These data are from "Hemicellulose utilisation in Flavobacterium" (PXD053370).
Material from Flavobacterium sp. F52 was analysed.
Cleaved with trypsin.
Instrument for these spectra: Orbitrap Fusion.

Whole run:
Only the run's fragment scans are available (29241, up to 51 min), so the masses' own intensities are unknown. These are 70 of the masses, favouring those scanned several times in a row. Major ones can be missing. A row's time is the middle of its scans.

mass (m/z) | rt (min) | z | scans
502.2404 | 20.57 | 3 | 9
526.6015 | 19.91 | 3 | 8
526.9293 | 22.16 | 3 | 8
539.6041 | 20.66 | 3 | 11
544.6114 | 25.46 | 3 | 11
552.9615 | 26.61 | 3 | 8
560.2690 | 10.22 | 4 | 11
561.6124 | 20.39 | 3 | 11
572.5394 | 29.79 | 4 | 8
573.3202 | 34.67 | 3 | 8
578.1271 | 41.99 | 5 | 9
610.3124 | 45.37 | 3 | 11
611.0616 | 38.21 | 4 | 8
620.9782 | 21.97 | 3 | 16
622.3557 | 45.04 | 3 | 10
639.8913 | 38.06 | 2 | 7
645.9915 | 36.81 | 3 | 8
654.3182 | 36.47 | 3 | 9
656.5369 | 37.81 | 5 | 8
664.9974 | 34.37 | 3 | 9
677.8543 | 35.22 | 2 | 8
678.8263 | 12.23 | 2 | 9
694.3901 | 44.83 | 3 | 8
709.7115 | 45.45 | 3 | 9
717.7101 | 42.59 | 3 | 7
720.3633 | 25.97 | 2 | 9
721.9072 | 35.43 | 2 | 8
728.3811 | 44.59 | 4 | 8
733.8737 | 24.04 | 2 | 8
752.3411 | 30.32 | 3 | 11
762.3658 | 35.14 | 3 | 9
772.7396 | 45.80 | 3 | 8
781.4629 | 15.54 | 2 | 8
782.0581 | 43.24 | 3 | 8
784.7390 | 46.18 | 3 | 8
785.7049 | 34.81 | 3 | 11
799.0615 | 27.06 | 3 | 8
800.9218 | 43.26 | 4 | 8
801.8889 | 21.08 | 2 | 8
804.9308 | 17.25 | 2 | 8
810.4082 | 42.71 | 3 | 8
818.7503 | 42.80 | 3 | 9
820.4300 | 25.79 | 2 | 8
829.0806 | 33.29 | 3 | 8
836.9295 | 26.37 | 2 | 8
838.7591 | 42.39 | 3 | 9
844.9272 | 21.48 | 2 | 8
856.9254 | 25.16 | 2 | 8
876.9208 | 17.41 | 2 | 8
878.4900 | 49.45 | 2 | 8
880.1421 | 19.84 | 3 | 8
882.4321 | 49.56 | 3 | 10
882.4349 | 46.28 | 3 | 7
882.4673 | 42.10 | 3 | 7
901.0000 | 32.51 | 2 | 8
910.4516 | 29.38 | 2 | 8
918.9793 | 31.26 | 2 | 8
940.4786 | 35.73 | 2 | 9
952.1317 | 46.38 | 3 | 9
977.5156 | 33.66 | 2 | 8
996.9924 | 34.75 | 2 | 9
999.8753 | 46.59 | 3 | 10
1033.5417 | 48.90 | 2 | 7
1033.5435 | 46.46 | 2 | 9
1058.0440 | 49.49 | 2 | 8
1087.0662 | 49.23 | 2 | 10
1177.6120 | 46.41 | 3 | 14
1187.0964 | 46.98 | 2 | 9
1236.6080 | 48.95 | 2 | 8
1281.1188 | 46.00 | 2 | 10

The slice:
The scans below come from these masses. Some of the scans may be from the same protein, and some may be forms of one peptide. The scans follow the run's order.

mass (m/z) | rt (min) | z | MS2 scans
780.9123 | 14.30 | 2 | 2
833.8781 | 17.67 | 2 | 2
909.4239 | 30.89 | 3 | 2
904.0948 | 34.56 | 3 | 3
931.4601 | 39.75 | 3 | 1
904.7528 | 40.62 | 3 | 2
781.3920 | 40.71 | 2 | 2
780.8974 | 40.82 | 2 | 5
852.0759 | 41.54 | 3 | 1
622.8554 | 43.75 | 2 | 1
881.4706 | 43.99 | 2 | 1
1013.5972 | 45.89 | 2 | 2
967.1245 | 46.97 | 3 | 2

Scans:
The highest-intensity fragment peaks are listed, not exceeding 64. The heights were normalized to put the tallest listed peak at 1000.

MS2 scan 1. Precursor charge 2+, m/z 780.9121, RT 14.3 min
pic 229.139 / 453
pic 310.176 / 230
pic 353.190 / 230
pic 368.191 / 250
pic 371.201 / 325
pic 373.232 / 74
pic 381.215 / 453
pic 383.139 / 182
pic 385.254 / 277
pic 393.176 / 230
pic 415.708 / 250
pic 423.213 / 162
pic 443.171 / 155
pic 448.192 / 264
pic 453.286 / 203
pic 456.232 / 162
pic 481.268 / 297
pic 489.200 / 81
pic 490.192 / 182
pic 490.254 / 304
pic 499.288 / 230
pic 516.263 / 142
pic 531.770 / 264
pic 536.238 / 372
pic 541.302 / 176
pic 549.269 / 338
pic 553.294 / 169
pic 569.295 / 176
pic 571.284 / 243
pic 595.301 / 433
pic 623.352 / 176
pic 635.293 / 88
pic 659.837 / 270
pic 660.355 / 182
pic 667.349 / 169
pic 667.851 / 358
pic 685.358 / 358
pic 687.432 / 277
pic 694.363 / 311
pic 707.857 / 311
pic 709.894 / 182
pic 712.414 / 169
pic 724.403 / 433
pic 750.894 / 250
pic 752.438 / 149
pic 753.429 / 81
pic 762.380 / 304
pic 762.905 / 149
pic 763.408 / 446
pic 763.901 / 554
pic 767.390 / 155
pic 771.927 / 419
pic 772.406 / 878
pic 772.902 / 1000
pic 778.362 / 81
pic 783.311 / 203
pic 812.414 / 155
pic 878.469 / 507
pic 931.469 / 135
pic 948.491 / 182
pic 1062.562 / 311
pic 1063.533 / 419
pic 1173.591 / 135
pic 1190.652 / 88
Rank 1: NLTGLNAQQHIHSK (prob. 90%)
Protein: Transcriptional regulator, AraC family (SAMN02927916_0626, A0ABY0LA11, Flavobacterium anhuiense)
Fragment assignments: 371.201 (y3+), 948.491 (y8+), 531.770 (y9++), 667.349 (y12++), 499.288 (b5+), 812.414 (b8+), 707.857 (b13++), 353.190 (y3-H2O+), 931.469 (y8-NH3+), 368.191 (b4-H2O+), 481.268 (b5-H2O+), 1173.591 (b11-NH3+), 772.406 (precursor-NH3++), 516.263 (internal QHIH), 772.902 (precursor-NH3++ isotope)

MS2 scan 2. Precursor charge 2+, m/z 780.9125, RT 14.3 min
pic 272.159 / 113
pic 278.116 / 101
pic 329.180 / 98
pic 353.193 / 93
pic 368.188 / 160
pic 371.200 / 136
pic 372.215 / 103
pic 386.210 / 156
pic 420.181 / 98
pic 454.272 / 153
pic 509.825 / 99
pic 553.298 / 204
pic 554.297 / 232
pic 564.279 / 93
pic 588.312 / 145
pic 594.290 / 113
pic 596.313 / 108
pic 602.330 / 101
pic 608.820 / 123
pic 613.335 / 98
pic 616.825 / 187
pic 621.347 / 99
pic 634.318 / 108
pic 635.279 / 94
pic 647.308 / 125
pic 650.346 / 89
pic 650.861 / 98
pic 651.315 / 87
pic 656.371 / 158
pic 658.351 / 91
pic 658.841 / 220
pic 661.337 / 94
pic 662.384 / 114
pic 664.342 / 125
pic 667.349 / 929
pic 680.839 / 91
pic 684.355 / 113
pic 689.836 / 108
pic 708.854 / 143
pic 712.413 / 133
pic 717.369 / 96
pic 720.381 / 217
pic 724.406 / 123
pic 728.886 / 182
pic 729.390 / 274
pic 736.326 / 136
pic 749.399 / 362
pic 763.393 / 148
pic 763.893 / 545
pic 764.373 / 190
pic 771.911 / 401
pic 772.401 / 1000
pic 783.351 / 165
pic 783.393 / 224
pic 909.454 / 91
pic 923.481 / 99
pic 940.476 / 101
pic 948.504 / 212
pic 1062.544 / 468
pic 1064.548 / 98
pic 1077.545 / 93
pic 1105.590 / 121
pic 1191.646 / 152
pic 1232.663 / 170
The same precursor as scan 1 and at about the same time. The peaks in common include scan 1's y3+, y8+ and y12++.
Rank 1: NLTGLNAQQHIHSK (prob. 99%)
Protein: Transcriptional regulator, AraC family (SAMN02927916_0626, A0ABY0LA11, Flavobacterium anhuiense)
Fragment assignments: 371.200 (y3+), 621.347 (y5+), 749.399 (y6+), 948.504 (y8+), 1062.544 (y9+), 588.312 (y10++), 1232.663 (y11+), 616.825 (y11++), 667.349 (y12++), 329.180 (b3+), 386.210 (b4+), 613.335 (b6+), 684.355 (b7+), 940.476 (b9+), 1077.545 (b10+), 664.342 (b12++), 353.193 (y3-H2O+), 658.351 (y12-H2O++), 658.841 (y12-NH3++), 368.188 (b4-H2O+), 596.313 (b6-NH3+), 656.371 (a7+), 771.911 (precursor-H2O++), 772.401 (precursor-NH3++), 272.159 (internal LTG)

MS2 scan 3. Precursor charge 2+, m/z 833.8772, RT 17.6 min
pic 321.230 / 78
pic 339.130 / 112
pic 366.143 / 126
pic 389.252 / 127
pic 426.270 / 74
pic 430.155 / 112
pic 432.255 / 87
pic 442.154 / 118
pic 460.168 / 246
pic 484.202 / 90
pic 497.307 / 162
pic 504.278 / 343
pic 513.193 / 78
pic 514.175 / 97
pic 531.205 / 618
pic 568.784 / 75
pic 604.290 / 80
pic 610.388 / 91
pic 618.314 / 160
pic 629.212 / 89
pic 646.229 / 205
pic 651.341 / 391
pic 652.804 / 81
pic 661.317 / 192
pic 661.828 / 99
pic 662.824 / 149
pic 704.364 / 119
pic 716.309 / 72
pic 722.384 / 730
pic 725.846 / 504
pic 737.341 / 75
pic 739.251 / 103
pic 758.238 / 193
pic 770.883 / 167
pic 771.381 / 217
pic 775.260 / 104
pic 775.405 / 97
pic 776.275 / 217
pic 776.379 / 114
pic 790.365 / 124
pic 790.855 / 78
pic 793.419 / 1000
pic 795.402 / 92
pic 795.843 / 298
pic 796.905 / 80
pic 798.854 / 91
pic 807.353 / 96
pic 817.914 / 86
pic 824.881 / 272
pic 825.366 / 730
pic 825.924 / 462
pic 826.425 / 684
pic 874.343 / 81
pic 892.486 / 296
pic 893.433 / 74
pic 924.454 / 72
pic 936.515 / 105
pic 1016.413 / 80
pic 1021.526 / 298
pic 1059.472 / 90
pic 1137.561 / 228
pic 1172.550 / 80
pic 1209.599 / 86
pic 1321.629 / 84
Rank 1: SEENADEVAAFDNKK (prob. 99%)
Fragment assignments: 389.252 (y3+), 504.278 (y4+), 651.341 (y5+), 722.384 (y6+), 793.419 (y7+), 892.486 (y8+), 1021.526 (y9+), 568.784 (y10++), 604.290 (y11++), 1321.629 (y12+), 661.317 (y12++), 725.846 (y13++), 790.365 (y14++), 460.168 (b4+), 531.205 (b5+), 646.229 (b6+), 775.260 (b7+), 874.343 (b8+), 1016.413 (b10+), 704.364 (y6-H2O+), 775.405 (y7-H2O+), 776.379 (y7-NH3+), 652.804 (y12-NH3++), 442.154 (b4-H2O+), 513.193 (b5-H2O+), 514.175 (b5-NH3+), 629.212 (b6-NH3+), 758.238 (b7-NH3+), 824.881 (precursor-H2O++), 825.366 (precursor-NH3++), 430.155 (internal ENAD)

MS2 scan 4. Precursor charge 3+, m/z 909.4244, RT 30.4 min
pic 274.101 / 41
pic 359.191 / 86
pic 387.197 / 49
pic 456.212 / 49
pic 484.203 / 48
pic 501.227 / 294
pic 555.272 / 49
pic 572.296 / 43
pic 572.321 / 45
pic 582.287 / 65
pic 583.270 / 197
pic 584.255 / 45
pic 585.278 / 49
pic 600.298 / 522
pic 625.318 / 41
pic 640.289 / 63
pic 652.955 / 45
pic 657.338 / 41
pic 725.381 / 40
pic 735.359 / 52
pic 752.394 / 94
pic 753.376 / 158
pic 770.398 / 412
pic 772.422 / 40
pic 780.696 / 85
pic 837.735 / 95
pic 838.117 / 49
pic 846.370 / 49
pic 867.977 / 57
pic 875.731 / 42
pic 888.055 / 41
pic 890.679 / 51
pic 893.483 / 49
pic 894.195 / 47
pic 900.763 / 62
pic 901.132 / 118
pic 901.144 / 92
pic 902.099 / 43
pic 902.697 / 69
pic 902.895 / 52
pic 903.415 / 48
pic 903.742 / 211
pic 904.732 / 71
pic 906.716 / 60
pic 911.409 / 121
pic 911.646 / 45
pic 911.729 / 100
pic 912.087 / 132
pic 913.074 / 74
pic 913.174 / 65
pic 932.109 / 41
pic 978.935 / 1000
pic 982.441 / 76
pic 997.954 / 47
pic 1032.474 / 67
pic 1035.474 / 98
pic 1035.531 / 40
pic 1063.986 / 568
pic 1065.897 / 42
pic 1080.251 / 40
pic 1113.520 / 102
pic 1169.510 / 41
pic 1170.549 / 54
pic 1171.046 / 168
Rank 1: TDGLNVGLPEGQMGNSEVGHM(+15.99)NLGAGR (prob. 50%); or TDGLNVGLPEGQM(+15.99)GNSEVGHMNLGAGR (prob. 10%)
Positional isomers that this scan does not fully resolve.
Protein: 2,3-bisphosphoglycerate-independent phosphoglycerate mutase (gpmI, A0A444W244, Flavobacterium anhuiense), if the peptide is right
Fragment assignments for the leading candidate: 978.935 (y19++), 1035.474 (y20++), 1063.986 (y21++), 1113.520 (y22++), 1170.549 (y23++), 274.101 (b3+), 501.227 (b5+), 600.298 (b6+), 770.398 (b8+), 911.409 (y9-NH3+), 456.212 (y9-NH3++), 484.203 (b5-NH3+), 582.287 (b6-H2O+), 583.270 (b6-NH3+), 640.289 (b7-NH3+), 752.394 (b8-H2O+), 753.376 (b8-NH3+), 903.415 (precursor-H2O+++), 903.742 (precursor-NH3+++)

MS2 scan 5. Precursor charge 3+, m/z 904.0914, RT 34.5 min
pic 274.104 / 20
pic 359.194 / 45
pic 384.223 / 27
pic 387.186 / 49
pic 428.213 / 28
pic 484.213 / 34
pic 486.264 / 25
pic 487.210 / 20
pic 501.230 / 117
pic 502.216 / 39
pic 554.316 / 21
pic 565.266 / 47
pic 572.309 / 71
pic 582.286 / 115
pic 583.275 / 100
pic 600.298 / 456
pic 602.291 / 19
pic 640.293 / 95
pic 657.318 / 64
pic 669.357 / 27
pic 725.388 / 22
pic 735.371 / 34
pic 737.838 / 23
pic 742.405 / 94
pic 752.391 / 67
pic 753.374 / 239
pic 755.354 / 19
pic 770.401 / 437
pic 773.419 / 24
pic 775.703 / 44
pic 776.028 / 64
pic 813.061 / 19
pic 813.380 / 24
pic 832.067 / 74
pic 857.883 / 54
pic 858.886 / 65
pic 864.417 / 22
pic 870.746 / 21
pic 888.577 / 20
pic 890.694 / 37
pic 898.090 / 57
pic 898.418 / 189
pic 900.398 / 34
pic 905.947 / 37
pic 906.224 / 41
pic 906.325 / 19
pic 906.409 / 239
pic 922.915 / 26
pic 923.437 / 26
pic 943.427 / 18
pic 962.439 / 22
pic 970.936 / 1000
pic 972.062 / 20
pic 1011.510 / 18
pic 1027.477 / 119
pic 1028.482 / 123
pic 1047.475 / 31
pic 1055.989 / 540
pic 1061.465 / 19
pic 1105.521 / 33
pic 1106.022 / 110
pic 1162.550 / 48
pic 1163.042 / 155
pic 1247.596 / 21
Rank 1: TDGLNVGLPEGQMGNSEVGHMNLGAGR (prob. 90%)
Protein: 2,3-bisphosphoglycerate-independent phosphoglycerate mutase (gpmI, A0A444W244, Flavobacterium anhuiense)
Fragment assignments: 428.213 (y8++), 1011.510 (y10+), 857.883 (y17++), 970.936 (y19++), 1027.477 (y20++), 1055.989 (y21++), 1105.521 (y22++), 1162.550 (y23++), 813.061 (y24+++), 1247.596 (y25++), 832.067 (y25+++), 274.104 (b3+), 387.186 (b4+), 501.230 (b5+), 600.298 (b6+), 657.318 (b7+), 770.401 (b8+), 1047.475 (y21-NH3++), 582.286 (b6-H2O+), 583.275 (b6-NH3+), 640.293 (b7-NH3+), 752.391 (b8-H2O+), 753.374 (b8-NH3+), 359.194 (a4+), 742.405 (a8+), 898.090 (precursor-H2O+++), 898.418 (precursor-NH3+++), 384.223 (internal GLNV)

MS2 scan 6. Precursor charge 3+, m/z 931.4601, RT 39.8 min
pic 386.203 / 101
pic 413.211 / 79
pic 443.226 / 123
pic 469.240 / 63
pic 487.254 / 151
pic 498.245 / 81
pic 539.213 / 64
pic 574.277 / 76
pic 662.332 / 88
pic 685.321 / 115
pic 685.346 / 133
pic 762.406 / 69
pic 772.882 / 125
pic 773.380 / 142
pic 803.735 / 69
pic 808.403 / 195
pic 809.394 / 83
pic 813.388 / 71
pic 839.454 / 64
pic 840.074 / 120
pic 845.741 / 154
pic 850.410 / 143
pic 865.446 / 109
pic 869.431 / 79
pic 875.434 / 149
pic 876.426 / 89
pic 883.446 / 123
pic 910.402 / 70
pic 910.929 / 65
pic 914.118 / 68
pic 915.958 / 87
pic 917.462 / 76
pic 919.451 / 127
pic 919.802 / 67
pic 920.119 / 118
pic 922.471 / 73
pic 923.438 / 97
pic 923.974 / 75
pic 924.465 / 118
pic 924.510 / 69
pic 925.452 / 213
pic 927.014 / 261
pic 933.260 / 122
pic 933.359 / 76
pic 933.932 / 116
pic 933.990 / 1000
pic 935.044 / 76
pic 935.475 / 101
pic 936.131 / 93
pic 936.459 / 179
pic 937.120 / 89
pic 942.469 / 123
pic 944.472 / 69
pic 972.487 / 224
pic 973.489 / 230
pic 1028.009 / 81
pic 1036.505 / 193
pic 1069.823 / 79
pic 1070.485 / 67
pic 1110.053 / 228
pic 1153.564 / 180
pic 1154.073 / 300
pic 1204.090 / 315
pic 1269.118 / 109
Rank 1: GSLQTSFQNTIATVQFGHPASNSFPR (prob. 90%)
Fragment assignments: 875.434 (y8+), 772.882 (y14++), 808.403 (y15++), 972.487 (y18++), 1036.505 (y19++), 1110.053 (y20++), 1153.564 (y21++), 1204.090 (y22++), 883.446 (y24+++), 386.203 (b4+), 487.254 (b5+), 574.277 (b6+), 498.245 (y9-NH3++), 1028.009 (y19-NH3++), 469.240 (b5-H2O+), 925.452 (precursor-H2O+++), 773.380 (y14++ isotope), 1154.073 (y21++ isotope)

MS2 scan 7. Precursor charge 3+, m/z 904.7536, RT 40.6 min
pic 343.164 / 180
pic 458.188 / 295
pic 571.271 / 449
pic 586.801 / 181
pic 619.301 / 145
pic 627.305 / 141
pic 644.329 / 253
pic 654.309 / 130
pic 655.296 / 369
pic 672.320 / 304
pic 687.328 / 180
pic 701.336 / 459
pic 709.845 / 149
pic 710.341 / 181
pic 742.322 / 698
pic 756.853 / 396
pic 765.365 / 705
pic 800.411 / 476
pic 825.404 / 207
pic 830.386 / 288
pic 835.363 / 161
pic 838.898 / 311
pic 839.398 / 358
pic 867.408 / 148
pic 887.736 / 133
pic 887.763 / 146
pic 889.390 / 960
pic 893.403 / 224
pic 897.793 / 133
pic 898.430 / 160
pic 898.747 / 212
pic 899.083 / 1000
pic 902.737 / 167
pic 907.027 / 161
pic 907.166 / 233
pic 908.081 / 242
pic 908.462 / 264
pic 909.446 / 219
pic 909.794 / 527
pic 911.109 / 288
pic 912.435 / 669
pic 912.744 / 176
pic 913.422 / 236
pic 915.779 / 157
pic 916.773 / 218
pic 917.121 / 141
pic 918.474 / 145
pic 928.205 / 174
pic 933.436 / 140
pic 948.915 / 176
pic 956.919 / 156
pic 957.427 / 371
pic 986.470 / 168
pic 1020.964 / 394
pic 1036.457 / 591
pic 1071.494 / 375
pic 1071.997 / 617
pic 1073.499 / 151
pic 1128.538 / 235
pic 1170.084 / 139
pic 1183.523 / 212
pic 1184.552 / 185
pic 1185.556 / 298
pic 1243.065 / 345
Rank 1: LNDDLTKPFQNDQFFFSSEEYK (prob. 99%)
Fragment assignments: 655.296 (y5+), 742.322 (y6+), 889.390 (y7+), 1036.457 (y8+), 1183.523 (y9+), 956.919 (y15++), 1020.964 (y16++), 1071.494 (y17++), 1185.556 (y19++), 1243.065 (y20++), 343.164 (b3+), 458.188 (b4+), 571.271 (b5+), 672.320 (b6+), 800.411 (b7+), 586.801 (b10++), 701.336 (b12++), 765.365 (b13++), 838.898 (b14++), 912.435 (b15++), 654.309 (b6-H2O+), 756.853 (b13-NH3++), 830.386 (b14-NH3++), 644.329 (a6+), 898.747 (precursor-H2O+++), 899.083 (precursor-NH3+++), 839.398 (b14++ isotope), 1071.997 (y17++ isotope)

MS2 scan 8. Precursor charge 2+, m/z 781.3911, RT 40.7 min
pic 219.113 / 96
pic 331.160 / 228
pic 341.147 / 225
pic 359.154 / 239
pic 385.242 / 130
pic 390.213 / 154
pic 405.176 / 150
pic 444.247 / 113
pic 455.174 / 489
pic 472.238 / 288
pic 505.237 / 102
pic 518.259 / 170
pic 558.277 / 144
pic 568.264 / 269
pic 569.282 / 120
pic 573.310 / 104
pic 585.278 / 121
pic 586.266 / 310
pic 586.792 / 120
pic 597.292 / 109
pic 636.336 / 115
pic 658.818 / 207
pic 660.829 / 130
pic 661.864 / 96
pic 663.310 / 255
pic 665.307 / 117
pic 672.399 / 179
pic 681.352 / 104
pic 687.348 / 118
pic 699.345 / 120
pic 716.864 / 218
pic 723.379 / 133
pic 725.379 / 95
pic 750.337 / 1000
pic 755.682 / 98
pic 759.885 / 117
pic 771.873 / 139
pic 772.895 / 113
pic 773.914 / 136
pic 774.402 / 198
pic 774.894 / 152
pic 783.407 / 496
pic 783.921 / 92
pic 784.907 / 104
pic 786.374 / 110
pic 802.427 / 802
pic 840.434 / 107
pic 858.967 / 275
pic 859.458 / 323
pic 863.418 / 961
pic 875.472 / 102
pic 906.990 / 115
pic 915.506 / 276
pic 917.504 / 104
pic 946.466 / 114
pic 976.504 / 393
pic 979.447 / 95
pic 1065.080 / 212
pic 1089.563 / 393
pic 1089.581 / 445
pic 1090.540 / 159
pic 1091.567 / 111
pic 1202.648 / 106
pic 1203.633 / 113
Rank 1: ELN(+0.98)DLLLSSADGWK (prob. 95%)
Protein: DUF4302 domain-containing protein (SAMN02927916_2060, A0ABY0LR07, Flavobacterium anhuiense)
Fragment assignments: 390.213 (y3+), 505.237 (y4+), 663.310 (y6+), 750.337 (y7+), 863.418 (y8+), 976.504 (y9+), 1089.581 (y10+), 716.864 (y13++), 586.266 (b5+), 699.345 (b6+), 455.174 (b4-H2O+), 568.264 (b5-H2O+)

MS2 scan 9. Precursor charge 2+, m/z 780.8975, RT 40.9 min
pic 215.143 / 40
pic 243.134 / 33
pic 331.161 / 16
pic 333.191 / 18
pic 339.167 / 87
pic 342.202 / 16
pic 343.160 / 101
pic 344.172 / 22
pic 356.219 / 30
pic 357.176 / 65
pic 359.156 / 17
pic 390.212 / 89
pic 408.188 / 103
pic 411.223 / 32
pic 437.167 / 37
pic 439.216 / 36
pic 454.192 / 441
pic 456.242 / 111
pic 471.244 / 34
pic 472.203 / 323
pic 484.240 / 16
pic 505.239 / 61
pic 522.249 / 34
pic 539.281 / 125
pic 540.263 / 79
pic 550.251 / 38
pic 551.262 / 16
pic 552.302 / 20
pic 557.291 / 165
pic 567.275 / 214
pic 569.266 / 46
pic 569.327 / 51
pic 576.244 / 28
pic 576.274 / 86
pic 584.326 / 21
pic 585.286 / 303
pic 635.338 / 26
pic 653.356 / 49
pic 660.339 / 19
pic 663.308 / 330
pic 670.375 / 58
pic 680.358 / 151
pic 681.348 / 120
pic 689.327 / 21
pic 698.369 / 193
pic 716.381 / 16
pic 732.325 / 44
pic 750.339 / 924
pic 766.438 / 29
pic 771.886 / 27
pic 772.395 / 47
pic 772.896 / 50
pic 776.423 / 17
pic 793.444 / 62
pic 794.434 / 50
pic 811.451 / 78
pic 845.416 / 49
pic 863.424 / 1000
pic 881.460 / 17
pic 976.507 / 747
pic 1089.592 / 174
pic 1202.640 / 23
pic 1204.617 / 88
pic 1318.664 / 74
Relative to scan 8, the neutral mass is about 0.99 Da lighter. The peaks in common include that scan's y3+, y4+, y6+, y7+, y8+, y9+ and y10+. Shifted by that mass, divided by the ion's charge: that scan's b5+ to 585.286, b6+ to 698.369, y13++ to 716.381.
Rank 1: ELNDLLLSSADGWK (prob. 99%)
Protein: DUF4302 domain-containing protein (SAMN02927916_2060, A0ABY0LR07, Flavobacterium anhuiense)
Fragment assignments: 333.191 (y2+), 390.212 (y3+), 505.239 (y4+), 576.274 (y5+), 663.308 (y6+), 750.339 (y7+), 863.424 (y8+), 976.507 (y9+), 1089.592 (y10+), 1204.617 (y11+), 1318.664 (y12+), 716.381 (y13++), 243.134 (b2+), 357.176 (b3+), 472.203 (b4+), 585.286 (b5+), 698.369 (b6+), 811.451 (b7+), 732.325 (y7-H2O+), 845.416 (y8-H2O+), 339.167 (b3-H2O+), 454.192 (b4-H2O+), 567.275 (b5-H2O+), 680.358 (b6-H2O+), 681.348 (b6-NH3+), 793.444 (b7-H2O+), 794.434 (b7-NH3+), 881.460 (b8-NH3+), 557.291 (a5+), 670.375 (a6+), 771.886 (precursor-H2O++), 342.202 (internal DLL), 343.160 (internal LND), 456.242 (internal LNDL), 772.395 (precursor-H2O++ isotope), 772.896 (precursor-H2O++ 2nd isotope)

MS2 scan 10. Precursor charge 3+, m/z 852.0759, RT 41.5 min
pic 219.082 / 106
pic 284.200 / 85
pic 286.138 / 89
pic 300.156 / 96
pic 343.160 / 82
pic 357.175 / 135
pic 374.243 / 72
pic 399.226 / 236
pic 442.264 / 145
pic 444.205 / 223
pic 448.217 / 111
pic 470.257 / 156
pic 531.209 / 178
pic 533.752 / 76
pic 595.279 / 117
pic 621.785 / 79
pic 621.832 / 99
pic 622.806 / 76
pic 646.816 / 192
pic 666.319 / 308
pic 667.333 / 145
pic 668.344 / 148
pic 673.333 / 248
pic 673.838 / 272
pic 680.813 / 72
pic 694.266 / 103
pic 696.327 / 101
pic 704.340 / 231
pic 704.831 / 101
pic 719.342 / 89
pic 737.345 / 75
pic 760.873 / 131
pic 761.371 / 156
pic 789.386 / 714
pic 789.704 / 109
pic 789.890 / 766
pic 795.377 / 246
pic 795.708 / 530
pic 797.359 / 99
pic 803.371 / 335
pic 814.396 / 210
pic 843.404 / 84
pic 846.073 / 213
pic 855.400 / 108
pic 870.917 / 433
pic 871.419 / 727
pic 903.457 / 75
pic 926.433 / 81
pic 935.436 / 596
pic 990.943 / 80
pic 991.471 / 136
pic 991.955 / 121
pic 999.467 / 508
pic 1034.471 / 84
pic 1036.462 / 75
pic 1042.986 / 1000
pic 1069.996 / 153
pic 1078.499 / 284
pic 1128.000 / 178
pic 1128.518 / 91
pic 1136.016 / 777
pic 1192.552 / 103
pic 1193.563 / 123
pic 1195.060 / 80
Rank 1: GLIDASQEYGLDQVYVHAFTDGR (prob. 98%)
Protein: 2,3-bisphosphoglycerate-independent phosphoglycerate mutase (gpmI, A0A444W244, Flavobacterium anhuiense)
Fragment assignments: 448.217 (y4+), 595.279 (y5+), 666.319 (y6+), 803.371 (y7+), 646.816 (y11++), 704.340 (y12++), 760.873 (y13++), 789.386 (y14++), 870.917 (y15++), 935.436 (y16++), 999.467 (y17++), 1042.986 (y18++), 1078.499 (y19++), 1136.016 (y20++), 1192.552 (y21++), 795.377 (y21+++), 284.200 (b3+), 399.226 (b4+), 470.257 (b5+), 814.396 (b8+), 1034.471 (b10+), 926.433 (y16-H2O++), 990.943 (y17-NH3++), 1069.996 (y19-NH3++), 667.333 (b7-H2O+), 797.359 (b8-NH3+), 442.264 (a5+), 846.073 (precursor-H2O+++), 286.138 (internal GLD), 300.156 (internal IDA), 343.160 (internal DQV), 357.175 (internal LDQ), 761.371 (y13++ isotope), 789.890 (y14++ isotope), 795.708 (y21+++ isotope), 871.419 (y15++ isotope)

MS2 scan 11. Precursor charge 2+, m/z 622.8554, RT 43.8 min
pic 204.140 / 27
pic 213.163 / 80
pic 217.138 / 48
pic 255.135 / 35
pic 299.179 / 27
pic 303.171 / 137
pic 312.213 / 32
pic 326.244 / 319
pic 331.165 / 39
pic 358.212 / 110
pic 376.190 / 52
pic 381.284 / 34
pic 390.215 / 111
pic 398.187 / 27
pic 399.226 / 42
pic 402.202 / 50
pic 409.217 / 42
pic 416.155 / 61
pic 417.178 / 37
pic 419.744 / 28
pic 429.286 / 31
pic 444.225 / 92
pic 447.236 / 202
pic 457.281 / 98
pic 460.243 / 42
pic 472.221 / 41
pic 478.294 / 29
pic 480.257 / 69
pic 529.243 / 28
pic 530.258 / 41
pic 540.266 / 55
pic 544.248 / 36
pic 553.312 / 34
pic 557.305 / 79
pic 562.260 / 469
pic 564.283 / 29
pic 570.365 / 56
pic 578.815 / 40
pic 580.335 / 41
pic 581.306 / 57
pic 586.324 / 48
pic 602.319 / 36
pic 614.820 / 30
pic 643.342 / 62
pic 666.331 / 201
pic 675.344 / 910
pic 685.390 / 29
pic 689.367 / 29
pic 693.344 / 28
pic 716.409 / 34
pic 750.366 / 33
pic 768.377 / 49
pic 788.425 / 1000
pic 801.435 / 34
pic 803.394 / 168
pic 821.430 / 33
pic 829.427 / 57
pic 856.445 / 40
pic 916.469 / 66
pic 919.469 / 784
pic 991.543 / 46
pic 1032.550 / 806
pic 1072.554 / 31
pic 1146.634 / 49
Rank 1: VILMILDGWGK (prob. 99%)
Protein: 2,3-bisphosphoglycerate-independent phosphoglycerate mutase (gpmI, A0A444W244, Flavobacterium anhuiense)
Fragment assignments: 390.215 (y3+), 447.236 (y4+), 562.260 (y5+), 675.344 (y6+), 788.425 (y7+), 919.469 (y8+), 460.243 (y8++), 1032.550 (y9+), 213.163 (b2+), 326.244 (b3+), 457.281 (b4+), 570.365 (b5+), 544.248 (y5-H2O+), 429.286 (a4+), 358.212 (internal ILM), 399.226 (internal ILDG), 416.155 (internal DGWG), 472.221 (internal LDGW)

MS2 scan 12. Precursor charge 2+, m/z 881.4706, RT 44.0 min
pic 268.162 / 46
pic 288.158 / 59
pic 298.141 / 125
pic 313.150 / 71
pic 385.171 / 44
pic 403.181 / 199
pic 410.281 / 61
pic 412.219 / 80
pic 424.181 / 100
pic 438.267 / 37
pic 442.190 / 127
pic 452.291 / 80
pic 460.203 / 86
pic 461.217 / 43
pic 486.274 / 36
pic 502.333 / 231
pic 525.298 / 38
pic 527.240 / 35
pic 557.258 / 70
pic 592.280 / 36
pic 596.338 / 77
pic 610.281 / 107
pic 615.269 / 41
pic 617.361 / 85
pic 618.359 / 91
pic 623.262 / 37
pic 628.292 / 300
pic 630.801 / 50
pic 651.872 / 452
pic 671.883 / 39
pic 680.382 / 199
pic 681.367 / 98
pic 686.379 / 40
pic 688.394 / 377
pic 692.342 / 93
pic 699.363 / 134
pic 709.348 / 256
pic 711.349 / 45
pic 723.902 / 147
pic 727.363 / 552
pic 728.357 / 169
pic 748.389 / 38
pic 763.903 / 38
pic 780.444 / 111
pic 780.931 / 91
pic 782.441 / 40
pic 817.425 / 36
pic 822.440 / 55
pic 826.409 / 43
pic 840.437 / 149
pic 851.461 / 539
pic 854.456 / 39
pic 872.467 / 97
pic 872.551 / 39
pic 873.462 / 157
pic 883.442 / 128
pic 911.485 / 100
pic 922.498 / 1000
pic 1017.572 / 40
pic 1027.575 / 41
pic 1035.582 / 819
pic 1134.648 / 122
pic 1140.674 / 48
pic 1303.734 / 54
Rank 1: DSLSGPAVIAYADTLIR (prob. 99%)
Fragment assignments: 502.333 (y4+), 617.361 (y5+), 688.394 (y6+), 851.461 (y7+), 922.498 (y8+), 1035.582 (y9+), 1134.648 (y10+), 651.872 (y12++), 680.382 (y13++), 723.902 (y14++), 780.444 (y15++), 403.181 (b4+), 460.203 (b5+), 557.258 (b6+), 628.292 (b7+), 727.363 (b8+), 840.437 (b9+), 911.485 (b10+), 1017.572 (y9-H2O+), 298.141 (b3-H2O+), 385.171 (b4-H2O+), 442.190 (b5-H2O+), 610.281 (b7-H2O+), 709.348 (b8-H2O+), 822.440 (b9-H2O+), 288.158 (a3+), 699.363 (a8+), 872.467 (precursor-H2O++), 313.150 (internal SGPA)

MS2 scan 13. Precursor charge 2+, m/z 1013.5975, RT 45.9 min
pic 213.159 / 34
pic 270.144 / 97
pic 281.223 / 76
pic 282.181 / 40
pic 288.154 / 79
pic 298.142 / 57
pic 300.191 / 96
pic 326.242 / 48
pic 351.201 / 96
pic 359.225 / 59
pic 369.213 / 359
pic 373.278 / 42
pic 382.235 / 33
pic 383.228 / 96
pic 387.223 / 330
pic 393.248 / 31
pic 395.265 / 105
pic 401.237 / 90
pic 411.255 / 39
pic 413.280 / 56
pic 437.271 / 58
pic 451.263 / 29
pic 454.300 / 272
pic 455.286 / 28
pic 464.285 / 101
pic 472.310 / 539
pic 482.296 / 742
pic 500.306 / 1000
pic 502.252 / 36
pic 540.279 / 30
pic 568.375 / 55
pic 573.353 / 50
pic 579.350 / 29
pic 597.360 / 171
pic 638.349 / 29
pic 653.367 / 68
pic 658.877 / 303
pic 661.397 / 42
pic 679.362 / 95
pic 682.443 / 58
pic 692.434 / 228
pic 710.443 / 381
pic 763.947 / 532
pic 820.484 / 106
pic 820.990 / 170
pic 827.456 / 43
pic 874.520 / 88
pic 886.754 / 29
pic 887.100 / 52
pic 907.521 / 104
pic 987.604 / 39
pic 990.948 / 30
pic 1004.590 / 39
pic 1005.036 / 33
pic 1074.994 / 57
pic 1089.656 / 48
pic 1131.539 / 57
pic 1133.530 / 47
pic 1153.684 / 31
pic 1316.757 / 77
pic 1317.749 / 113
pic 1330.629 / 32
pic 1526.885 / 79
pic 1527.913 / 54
Rank 1: VLSSLPLPMTIITSEAIIK (prob. 99%)
Fragment assignments: 373.278 (y3+), 573.353 (y5+), 874.520 (y8+), 987.604 (y9+), 1316.757 (y12+), 658.877 (y12++), 1526.885 (y14+), 763.947 (y14++), 820.484 (y15++), 907.521 (y17++), 213.159 (b2+), 300.191 (b3+), 387.223 (b4+), 500.306 (b5+), 597.360 (b6+), 710.443 (b7+), 282.181 (b3-H2O+), 369.213 (b4-H2O+), 482.296 (b5-H2O+), 579.350 (b6-H2O+), 692.434 (b7-H2O+), 359.225 (a4+), 472.310 (a5+), 682.443 (a7+), 1004.590 (precursor-H2O++), 270.144 (internal LSS-H2O), 288.154 (internal LSS), 401.237 (internal LSSL), 653.367 (internal PLPMTI), 820.990 (y15++ isotope), 1317.749 (y12+ isotope)

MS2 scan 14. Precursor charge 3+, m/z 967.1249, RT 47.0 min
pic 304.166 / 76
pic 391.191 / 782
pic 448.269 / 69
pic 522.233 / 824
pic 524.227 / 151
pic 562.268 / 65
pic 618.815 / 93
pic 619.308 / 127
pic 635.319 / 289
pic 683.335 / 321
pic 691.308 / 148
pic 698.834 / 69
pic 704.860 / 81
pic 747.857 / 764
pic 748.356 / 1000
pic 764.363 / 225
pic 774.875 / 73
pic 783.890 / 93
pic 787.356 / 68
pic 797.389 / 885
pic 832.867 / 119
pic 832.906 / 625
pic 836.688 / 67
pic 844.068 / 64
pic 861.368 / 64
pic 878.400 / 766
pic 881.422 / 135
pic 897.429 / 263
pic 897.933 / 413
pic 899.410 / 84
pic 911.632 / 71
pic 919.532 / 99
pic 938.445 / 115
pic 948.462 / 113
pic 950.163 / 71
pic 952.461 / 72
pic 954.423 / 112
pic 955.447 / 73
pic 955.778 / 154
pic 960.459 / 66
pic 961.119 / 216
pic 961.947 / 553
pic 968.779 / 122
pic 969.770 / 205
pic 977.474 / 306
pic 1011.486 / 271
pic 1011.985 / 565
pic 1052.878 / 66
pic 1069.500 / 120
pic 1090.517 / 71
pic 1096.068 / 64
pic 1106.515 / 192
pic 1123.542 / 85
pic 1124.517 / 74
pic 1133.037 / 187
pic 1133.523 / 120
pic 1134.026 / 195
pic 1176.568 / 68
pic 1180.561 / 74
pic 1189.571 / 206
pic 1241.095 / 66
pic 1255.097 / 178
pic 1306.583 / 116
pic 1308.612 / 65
Rank 1: no confident match

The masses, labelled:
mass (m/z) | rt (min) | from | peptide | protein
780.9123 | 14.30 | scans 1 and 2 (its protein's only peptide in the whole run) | NLTGLNAQQHIHSK | Transcriptional regulator, AraC family (A0ABY0LA11) (rests on one peptide)
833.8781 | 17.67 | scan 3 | SEENADEVAAFDNKK | -
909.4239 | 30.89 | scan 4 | TDGLNVGLPEGQMGNSEVGHM(+15.99)NLGAGR (uncertain) | gpmI, if the peptide is right
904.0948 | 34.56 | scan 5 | TDGLNVGLPEGQMGNSEVGHMNLGAGR | gpmI
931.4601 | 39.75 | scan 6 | GSLQTSFQNTIATVQFGHPASNSFPR | -
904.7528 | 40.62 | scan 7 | LNDDLTKPFQNDQFFFSSEEYK | -
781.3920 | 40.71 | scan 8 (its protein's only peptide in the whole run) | ELN(+0.98)DLLLSSADGWK | DUF4302 domain-containing protein (A0ABY0LR07) (rests on one peptide)
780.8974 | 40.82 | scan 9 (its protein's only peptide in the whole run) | ELNDLLLSSADGWK | DUF4302 domain-containing protein (A0ABY0LR07) (rests on one peptide)
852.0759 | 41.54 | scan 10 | GLIDASQEYGLDQVYVHAFTDGR | gpmI
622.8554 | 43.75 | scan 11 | VILMILDGWGK | gpmI
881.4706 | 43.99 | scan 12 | DSLSGPAVIAYADTLIR | -
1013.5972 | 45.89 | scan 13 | VLSSLPLPMTIITSEAIIK | -
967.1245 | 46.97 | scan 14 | unknown | -

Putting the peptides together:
- Scans 5, 10 and 11: 3 peptides of 2,3-bisphosphoglycerate-independent phosphoglycerate mutase (gpmI, A0A444W244, Flavobacterium anhuiense). These scans cover residues 5-15, 46-72 and 130-152 of its 505 residues. Scan 4 may belong here too.